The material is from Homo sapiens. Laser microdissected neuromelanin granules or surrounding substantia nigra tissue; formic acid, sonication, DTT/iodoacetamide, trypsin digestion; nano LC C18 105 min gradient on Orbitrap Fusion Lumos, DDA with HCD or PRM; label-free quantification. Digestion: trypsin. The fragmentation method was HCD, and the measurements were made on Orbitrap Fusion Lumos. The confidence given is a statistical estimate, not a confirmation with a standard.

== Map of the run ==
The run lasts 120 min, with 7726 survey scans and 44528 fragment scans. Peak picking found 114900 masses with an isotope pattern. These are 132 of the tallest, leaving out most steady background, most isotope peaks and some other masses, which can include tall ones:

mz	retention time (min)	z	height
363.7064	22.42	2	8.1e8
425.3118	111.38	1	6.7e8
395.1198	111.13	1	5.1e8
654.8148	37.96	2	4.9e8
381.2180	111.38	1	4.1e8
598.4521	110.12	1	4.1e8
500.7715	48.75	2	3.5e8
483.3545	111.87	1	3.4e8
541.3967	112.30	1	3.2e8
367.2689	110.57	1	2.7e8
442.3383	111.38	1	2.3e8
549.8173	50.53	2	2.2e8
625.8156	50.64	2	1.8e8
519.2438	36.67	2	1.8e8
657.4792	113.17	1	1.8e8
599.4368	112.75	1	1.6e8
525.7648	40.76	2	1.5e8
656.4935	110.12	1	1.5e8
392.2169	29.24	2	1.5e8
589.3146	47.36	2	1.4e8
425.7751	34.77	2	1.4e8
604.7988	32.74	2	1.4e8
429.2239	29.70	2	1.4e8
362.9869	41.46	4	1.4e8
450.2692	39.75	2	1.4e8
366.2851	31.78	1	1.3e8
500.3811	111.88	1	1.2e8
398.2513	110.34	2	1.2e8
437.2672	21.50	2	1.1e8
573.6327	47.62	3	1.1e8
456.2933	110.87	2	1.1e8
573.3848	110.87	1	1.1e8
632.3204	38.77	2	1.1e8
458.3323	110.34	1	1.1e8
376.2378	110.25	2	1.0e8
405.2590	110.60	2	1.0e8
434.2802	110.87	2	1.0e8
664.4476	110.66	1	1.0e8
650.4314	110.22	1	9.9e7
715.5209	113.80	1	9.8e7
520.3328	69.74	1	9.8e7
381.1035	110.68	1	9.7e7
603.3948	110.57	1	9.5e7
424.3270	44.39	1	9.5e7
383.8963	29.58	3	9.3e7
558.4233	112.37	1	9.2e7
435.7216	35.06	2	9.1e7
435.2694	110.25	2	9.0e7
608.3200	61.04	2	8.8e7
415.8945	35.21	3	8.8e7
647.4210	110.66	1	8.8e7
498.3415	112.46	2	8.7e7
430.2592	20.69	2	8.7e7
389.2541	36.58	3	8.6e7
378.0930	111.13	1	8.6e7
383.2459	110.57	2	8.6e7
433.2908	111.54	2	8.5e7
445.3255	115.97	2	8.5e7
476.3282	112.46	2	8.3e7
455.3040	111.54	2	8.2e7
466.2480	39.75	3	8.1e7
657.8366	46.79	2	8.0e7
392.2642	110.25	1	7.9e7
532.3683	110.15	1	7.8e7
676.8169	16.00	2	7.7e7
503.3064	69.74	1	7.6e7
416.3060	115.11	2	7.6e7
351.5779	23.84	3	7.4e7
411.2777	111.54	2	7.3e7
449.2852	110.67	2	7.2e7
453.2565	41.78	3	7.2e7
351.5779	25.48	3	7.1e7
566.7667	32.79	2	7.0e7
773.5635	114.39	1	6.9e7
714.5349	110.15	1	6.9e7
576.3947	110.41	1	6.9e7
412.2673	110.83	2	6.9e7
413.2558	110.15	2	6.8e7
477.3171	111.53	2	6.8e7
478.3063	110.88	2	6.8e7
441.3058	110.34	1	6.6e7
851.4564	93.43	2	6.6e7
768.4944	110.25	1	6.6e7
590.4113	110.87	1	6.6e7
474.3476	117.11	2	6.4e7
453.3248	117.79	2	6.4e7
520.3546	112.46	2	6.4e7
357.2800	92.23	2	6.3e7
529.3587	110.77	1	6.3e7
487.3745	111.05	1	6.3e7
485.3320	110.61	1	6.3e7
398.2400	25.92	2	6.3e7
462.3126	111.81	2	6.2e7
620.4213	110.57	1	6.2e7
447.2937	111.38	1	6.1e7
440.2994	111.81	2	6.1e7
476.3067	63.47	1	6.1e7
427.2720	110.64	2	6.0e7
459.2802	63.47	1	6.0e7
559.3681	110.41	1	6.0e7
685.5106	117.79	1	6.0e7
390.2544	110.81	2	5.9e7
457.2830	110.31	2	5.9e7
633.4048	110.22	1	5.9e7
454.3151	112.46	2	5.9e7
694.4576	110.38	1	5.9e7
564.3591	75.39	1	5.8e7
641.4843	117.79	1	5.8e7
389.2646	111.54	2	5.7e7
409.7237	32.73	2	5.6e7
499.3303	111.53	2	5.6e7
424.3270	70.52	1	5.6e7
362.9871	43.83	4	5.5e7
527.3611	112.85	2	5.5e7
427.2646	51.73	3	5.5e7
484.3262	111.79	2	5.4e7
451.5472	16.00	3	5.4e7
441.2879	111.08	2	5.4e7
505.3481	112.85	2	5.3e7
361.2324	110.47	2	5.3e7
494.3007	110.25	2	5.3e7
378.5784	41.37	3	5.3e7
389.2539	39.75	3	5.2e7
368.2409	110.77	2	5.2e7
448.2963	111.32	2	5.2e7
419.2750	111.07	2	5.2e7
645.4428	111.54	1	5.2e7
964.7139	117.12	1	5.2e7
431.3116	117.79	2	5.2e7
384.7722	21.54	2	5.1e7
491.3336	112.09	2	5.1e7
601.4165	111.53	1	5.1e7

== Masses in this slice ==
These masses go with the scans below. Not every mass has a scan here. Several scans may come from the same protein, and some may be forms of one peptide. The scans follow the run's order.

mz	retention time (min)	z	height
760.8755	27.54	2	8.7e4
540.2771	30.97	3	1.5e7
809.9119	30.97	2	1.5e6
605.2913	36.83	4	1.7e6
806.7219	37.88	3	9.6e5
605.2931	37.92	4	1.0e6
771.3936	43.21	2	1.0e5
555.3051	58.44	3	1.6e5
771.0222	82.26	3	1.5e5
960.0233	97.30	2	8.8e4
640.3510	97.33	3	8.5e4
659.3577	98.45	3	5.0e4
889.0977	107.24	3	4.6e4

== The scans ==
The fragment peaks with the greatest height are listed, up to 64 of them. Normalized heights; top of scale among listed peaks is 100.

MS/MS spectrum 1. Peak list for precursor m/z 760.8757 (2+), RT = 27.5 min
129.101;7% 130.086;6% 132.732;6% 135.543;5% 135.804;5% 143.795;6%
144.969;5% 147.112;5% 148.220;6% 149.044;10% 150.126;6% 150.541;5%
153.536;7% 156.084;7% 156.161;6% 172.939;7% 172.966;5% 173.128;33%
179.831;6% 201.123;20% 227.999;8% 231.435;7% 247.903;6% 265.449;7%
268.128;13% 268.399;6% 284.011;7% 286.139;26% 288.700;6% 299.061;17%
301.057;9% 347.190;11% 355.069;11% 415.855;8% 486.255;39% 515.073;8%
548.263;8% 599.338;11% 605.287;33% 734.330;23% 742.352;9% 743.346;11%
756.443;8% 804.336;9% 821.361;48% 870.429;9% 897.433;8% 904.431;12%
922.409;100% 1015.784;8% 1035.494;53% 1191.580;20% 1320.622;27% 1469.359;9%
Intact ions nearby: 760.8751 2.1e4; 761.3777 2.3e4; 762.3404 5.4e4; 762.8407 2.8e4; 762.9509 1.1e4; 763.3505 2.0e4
Match: TVEK(fo)ITSEGGDGATK
Match confidence: probable
Competing matches: n/a
Source protein: Neurofilament medium polypeptide (NEFM, P07197)
Ions assigned: y1-H2O (129.101) | y1-NH3 (130.086) | y1 (147.112) | a2 (173.128) | b2 (201.123) | internal-EK(fo)-H2O (268.128) | internal-EK(fo) (286.139) | b4 (486.255) | y6 (548.263) | b5 (599.338) | y7 (605.287) | y8 (734.330) | y9-NH3 (804.336) | y9 (821.361) | y10 (922.409) | y11 (1035.494) | y12 (1191.580) | y13 (1320.622)

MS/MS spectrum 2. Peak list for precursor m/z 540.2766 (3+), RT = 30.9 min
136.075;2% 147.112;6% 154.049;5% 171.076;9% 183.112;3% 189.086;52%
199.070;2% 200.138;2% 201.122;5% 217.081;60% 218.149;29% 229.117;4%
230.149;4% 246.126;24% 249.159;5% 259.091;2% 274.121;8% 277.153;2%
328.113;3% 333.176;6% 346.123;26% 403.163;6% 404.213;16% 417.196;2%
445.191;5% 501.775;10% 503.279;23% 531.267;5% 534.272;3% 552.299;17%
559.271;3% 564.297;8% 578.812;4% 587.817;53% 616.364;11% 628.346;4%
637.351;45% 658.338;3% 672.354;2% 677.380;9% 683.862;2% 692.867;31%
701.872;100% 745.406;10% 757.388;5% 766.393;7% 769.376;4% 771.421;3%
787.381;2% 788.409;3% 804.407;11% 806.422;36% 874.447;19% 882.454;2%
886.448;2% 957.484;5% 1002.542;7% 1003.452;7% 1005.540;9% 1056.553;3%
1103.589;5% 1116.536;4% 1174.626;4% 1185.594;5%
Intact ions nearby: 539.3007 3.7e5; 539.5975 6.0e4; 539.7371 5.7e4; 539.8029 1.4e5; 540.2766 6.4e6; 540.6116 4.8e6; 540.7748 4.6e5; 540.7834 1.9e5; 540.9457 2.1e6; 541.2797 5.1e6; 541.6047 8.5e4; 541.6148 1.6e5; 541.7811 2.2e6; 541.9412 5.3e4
Match: SEEVATKEELVADAK
Match confidence: confident
Competing matches: n/a
Source protein: Neurofilament medium polypeptide (NEFM, P07197)
Ions assigned: y1 (147.112) | a2 (189.086) | b2-H2O (199.070) | y2-H2O (200.138) | y2-NH3 (201.122) | b2 (217.081) | y2 (218.149) | internal-EV (229.117) | internal-TK (230.149) | internal-EE (259.091) | b3-H2O (328.113) | y3 (333.176) | b3 (346.123) | y4 (404.213) | a4 (417.196) | b4 (445.191) | y9 2+ (501.775) | y5 (503.279) | p-H2O 3+ (534.272) | y10 2+ (552.299) | y11-H2O 2+ (578.812) | y11 2+ (587.817) | y6 (616.364) | y12-H2O 2+ (628.346) | y12 2+ (637.351) | y13-H2O 2+ (692.867) | y13 2+ (701.872) | y7 (745.406) | y14-H2O 2+ (757.388) | y14 2+ (766.393) | y8 (874.447) | y9 (1002.542) | b9 (1003.452) | y10 (1103.589) | b10 (1116.536) | y11 (1174.626)

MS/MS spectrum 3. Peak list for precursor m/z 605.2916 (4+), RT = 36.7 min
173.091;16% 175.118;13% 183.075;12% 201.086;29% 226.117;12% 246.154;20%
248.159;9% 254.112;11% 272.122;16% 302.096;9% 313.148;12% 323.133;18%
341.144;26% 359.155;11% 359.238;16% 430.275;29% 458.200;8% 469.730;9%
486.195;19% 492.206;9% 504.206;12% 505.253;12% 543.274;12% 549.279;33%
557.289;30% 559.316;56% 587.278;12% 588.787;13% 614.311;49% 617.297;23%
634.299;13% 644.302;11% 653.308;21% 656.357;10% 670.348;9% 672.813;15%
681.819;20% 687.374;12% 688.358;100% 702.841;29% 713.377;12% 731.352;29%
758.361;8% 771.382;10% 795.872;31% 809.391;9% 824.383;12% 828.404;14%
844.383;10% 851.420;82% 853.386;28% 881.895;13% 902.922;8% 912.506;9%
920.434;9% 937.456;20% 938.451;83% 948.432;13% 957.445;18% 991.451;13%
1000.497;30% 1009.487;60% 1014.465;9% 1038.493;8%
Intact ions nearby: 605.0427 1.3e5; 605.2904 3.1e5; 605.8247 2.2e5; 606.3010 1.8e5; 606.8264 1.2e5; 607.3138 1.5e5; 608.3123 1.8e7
Match: unidentified

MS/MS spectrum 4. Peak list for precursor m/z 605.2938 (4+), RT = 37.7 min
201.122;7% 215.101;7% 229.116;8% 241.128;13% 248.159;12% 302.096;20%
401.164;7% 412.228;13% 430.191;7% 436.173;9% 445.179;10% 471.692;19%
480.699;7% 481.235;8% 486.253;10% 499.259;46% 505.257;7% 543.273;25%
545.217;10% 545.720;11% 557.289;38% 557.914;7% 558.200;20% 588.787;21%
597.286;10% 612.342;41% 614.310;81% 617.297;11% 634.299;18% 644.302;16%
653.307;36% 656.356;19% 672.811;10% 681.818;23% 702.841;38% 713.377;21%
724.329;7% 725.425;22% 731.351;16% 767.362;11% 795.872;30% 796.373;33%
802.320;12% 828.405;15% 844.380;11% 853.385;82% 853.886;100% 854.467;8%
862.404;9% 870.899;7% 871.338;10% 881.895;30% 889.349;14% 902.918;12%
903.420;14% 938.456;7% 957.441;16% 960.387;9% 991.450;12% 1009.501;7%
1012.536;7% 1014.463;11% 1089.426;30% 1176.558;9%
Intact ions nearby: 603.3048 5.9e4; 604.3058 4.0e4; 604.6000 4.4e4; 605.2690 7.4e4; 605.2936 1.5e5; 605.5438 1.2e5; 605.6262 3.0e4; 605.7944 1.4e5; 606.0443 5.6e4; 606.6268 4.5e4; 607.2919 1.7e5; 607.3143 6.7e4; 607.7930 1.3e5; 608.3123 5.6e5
Match: unknown

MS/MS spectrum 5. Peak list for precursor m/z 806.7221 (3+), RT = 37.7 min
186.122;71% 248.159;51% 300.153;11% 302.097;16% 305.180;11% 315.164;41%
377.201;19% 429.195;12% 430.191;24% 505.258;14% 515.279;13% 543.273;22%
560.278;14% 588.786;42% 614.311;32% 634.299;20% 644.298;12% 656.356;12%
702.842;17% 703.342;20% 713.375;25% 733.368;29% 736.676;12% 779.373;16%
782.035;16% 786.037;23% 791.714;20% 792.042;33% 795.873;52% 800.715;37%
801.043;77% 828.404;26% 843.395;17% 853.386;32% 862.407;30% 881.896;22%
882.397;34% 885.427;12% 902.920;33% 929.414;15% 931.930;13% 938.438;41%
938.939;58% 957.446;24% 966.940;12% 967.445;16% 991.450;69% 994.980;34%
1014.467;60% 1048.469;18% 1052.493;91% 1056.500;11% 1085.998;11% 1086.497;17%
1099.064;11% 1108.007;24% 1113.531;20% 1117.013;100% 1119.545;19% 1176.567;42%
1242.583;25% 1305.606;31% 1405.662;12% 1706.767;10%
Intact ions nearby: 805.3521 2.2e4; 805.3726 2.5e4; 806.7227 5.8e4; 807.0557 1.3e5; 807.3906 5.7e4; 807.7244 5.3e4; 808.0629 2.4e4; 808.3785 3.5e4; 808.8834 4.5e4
Match: no peptide assigned

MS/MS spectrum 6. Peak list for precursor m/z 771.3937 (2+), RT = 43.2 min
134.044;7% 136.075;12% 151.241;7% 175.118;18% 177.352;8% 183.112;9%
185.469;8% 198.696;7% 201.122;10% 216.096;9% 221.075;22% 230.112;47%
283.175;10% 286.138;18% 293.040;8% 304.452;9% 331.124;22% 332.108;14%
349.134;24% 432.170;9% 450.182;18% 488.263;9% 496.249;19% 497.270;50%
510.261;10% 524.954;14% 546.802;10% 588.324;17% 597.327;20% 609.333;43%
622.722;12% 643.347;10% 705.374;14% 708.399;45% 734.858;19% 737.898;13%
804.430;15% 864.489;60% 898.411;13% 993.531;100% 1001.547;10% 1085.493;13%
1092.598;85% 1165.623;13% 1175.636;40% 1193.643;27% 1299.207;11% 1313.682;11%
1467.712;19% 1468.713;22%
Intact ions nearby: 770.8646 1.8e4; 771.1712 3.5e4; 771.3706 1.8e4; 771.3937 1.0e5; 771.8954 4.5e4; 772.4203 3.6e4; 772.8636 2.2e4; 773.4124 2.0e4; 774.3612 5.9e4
Match: VTSHAIVK(fo)EVTQSD
Match confidence: probable
Competing matches: n/a
Source protein: Neurofilament medium polypeptide (NEFM, P07197)
Ions assigned: y1 (134.044) | b2-H2O (183.112) | b2 (201.122) | internal-QS (216.096) | y2 (221.075) | internal-TQ (230.112) | internal-K(fo)E (286.138) | y3-H2O (331.124) | y3-NH3 (332.108) | y3 (349.134) | y4-H2O (432.170) | y4 (450.182) | b9-H2O 2+ (488.263) | b5 (496.249) | b9 2+ (497.270) | b10 2+ (546.802) | b11-H2O 2+ (588.324) | b11 2+ (597.327) | b6 (609.333) | b7 (708.399) | b8 (864.489) | b9 (993.531) | b10 (1092.598) | b11-H2O (1175.636) | b11 (1193.643)

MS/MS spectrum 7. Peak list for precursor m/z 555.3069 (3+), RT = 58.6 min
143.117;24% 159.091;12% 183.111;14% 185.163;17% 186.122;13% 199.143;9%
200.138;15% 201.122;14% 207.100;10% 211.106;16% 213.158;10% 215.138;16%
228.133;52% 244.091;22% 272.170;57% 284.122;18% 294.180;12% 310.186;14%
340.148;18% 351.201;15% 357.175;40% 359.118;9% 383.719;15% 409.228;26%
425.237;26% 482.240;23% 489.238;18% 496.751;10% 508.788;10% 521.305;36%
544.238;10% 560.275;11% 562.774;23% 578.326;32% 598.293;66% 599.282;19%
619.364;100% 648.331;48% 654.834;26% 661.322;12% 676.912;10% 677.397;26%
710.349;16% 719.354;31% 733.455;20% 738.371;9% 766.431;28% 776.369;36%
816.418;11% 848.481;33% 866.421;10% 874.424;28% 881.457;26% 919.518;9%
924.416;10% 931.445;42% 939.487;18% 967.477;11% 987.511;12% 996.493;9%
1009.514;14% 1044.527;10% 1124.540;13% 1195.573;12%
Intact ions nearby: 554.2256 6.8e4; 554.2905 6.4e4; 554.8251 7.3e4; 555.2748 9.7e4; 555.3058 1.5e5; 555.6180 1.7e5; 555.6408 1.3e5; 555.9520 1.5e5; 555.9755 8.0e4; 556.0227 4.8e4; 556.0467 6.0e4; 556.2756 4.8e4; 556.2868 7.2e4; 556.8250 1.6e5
Match: (cam)-TTKPYPADIVVQFK
Match confidence: possible
Competing matches: TTK(cam)PYPADIVVQFK - unlikely
Source protein: Contactin-1 (CNTN1, Q12860), if the peptide is right
Ions assigned (first sequence): y2 (294.180) | y9 2+ (508.788) | y4 (521.305) | b5 (648.331) | y6 (733.455) | b7 (816.418) | y7 (848.481) | y8 (919.518) | b8 (931.445) | b9 (1044.527)

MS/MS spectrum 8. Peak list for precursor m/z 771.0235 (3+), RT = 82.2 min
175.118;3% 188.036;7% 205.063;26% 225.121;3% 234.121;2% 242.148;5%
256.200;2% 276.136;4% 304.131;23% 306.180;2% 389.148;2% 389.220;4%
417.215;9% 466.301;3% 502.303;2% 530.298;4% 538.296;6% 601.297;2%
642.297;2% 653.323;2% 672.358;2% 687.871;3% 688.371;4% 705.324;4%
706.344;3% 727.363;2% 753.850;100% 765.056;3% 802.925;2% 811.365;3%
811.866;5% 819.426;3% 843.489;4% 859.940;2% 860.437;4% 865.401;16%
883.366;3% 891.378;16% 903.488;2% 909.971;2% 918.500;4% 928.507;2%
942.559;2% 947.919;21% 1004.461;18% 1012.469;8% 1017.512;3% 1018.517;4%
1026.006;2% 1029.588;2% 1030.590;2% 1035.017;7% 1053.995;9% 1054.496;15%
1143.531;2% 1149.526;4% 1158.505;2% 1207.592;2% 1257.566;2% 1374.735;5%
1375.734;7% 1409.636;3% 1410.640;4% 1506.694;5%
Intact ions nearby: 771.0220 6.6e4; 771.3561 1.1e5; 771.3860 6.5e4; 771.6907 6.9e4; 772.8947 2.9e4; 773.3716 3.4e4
Match: GM(ox)VLLC(cam)DPPYHFPDDLSYR
Match confidence: confident
Competing matches: n/a
Source protein: Contactin-1 (CNTN1, Q12860)
Ions assigned: y1 (175.118) | b2 (205.063) | a3 (276.136) | b3 (304.131) | internal-LC(cam)D (389.148) | a4 (389.220) | b4 (417.215) | b5-CH4SO (466.301) | a5 (502.303) | b5 (530.298) | y4 (538.296) | internal-PPYHF (642.297) | y5 (653.323) | y11 2+ (705.324) | y12 2+ (753.850) | y13 2+ (811.365) | y13 2+ M+1 (811.866) | y7 (865.401) | y14 2+ (891.378) | y15 2+ (947.919) | y16 2+ (1004.461) | y8 (1012.469) | y17 2+ (1053.995) | y17 2+ M+1 (1054.496) | y9 (1149.526) | y11 (1409.636) | y11 M+1 (1410.640) | y12 (1506.694)

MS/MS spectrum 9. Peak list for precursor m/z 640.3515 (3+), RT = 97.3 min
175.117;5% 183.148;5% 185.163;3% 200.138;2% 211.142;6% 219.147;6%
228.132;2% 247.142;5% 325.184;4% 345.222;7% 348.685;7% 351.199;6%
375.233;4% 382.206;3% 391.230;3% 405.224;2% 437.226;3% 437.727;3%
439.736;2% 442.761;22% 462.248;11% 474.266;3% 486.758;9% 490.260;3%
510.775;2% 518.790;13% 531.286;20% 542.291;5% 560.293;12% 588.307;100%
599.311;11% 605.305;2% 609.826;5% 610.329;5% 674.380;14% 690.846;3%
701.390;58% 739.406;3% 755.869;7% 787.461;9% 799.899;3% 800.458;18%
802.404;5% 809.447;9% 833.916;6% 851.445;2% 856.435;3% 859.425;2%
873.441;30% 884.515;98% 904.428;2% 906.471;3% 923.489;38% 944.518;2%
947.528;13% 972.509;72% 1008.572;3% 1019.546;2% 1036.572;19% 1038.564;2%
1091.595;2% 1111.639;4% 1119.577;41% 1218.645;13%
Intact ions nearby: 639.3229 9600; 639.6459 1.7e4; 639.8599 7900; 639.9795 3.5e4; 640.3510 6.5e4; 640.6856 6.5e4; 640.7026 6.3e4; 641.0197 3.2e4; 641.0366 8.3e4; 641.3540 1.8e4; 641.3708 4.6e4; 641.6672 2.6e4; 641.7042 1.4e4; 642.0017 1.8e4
Match: LPGPPDAPGAVFVLGGEGLR
Match confidence: confident
Competing matches: n/a
Source protein: Chronophin (PDXP, Q96GD0)
Ions assigned: y1 (175.117) | a2 (183.148) | b2 (211.142) | internal-VF-CO (219.147) | internal-GAV (228.132) | internal-VF (247.142) | internal-PGAV (325.184) | y3 (345.222) | y7 2+ (351.199) | y4 (474.266) | y5 (531.286) | y6 (588.307) | y7 (701.390) | y8 (800.458) | b9 (802.404) | b10 (873.441) | a11 (944.518) | y9 (947.528) | b11 (972.509) | b12 (1119.577) | b13 (1218.645)

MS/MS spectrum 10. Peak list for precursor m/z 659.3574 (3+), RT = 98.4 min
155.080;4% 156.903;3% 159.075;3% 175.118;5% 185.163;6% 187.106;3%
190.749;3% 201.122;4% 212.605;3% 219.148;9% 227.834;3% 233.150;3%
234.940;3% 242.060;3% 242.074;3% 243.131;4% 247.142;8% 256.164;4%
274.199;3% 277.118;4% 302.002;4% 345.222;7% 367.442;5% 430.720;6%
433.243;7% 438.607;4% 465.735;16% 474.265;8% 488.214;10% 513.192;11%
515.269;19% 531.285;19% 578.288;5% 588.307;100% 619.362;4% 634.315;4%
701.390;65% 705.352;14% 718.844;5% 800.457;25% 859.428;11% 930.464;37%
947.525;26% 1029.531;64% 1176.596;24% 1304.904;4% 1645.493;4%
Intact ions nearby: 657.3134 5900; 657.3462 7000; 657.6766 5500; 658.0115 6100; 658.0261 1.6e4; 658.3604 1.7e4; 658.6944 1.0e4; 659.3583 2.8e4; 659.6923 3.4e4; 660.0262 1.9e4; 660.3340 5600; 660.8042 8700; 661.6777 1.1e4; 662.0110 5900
Compared with scan 9, the neutral mass is about 57.02 Da heavier. Shared peaks include that scan's y1, y3, y4, y5, y6, y7, y8 and y9. Shifted by that mass: scan 9's b9 to 859.428, b10 to 930.464, b11 to 1029.531, b12 to 1176.596.
Match: (cam)-LPGPPDAPGAVFVLGGEGLR
Match confidence: likely
Competing matches: n/a
Source protein: Chronophin (PDXP, Q96GD0), if the peptide is right
Ions assigned: internal-PG (155.080) | y1 (175.118) | internal-VF-CO (219.148) | internal-VF (247.142) | y3 (345.222) | y4 (474.265) | y5 (531.285) | y6 (588.307) | b6 (634.315) | y7 (701.390) | b7 (705.352) | y8 (800.457) | b9 (859.428) | b10 (930.464) | y9 (947.525) | b11 (1029.531) | b12 (1176.596)

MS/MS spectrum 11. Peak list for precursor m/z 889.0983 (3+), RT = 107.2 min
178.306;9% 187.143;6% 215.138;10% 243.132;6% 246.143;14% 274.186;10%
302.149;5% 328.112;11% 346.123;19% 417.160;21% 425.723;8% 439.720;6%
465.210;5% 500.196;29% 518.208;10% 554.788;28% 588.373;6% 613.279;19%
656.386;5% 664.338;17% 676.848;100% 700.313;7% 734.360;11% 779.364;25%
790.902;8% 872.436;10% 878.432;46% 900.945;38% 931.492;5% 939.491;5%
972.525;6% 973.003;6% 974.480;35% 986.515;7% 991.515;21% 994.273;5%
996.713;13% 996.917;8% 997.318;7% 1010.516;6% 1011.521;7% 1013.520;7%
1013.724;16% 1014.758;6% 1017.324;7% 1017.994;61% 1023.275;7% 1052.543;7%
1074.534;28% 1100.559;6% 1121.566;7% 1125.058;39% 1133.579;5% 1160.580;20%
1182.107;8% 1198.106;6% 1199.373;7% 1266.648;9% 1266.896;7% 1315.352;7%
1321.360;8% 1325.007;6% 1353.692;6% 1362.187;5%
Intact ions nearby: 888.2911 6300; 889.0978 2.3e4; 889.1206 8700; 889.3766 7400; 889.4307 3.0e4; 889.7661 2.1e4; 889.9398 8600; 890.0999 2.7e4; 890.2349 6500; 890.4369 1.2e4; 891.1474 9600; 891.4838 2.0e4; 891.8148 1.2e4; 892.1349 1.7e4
Match: (fo)-STEATLSFGYLDPFPPEERPEVR
Match confidence: likely
Competing matches: ST(fo)EATLSFGYLDPFPPEERPEVR - unlikely; S(fo)TEATLSFGYLDPFPPEERPEVR - unlikely
Source protein: Contactin-1 (CNTN1, Q12860)
Ions assigned (first sequence): internal-TL-CO (187.143) | internal-TL (215.138) | y2 (274.186) | b3-H2O (328.112) | b3 (346.123) | b4 (417.160) | b5-H2O (500.196) | b5 (518.208) | y9 2+ (554.788) | b6-H2O (613.279) | y5 (656.386) | y11 2+ (676.848) | b7-H2O (700.313) | y12 2+ (734.360) | y13 2+ (790.902) | y14 2+ (872.436) | y15 2+ (900.945) | y16 2+ (974.480) | y8 (1011.521) | y17 2+ (1017.994) | y18 2+ (1074.534) | y19 2+ (1125.058) | y20 2+ (1160.580)

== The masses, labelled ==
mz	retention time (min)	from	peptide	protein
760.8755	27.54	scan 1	TVEK(fo)ITSEGGDGATK	NEFM
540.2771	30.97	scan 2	SEEVATKEELVADAK	NEFM
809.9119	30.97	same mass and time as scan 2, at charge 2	SEEVATKEELVADAK	NEFM
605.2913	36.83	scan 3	unlabelled	-
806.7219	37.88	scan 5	unlabelled	-
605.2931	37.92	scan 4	unlabelled	-
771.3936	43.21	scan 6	VTSHAIVK(fo)EVTQSD	NEFM
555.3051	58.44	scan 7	(cam)-TTKPYPADIVVQFK (uncertain)	CNTN1, if the peptide is right
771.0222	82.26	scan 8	GM(ox)VLLC(cam)DPPYHFPDDLSYR	CNTN1
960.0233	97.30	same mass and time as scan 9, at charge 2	LPGPPDAPGAVFVLGGEGLR	PDXP
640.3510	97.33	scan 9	LPGPPDAPGAVFVLGGEGLR	PDXP
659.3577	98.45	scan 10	(cam)-LPGPPDAPGAVFVLGGEGLR (uncertain)	PDXP, if the peptide is right
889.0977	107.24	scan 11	(fo)-STEATLSFGYLDPFPPEERPEVR (site uncertain)	CNTN1

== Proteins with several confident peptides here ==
- Scans 1, 2 and 6: 3 peptides of Neurofilament medium polypeptide (NEFM, P07197). These scans cover residues 592-606, 857-871 and 903-916 of its 916 residues.
- Scans 8 and 11: 2 peptides of Contactin-1 (CNTN1, Q12860). These scans cover residues 125-147 and 153-171 of its 1018 residues. Scan 7 may belong here too.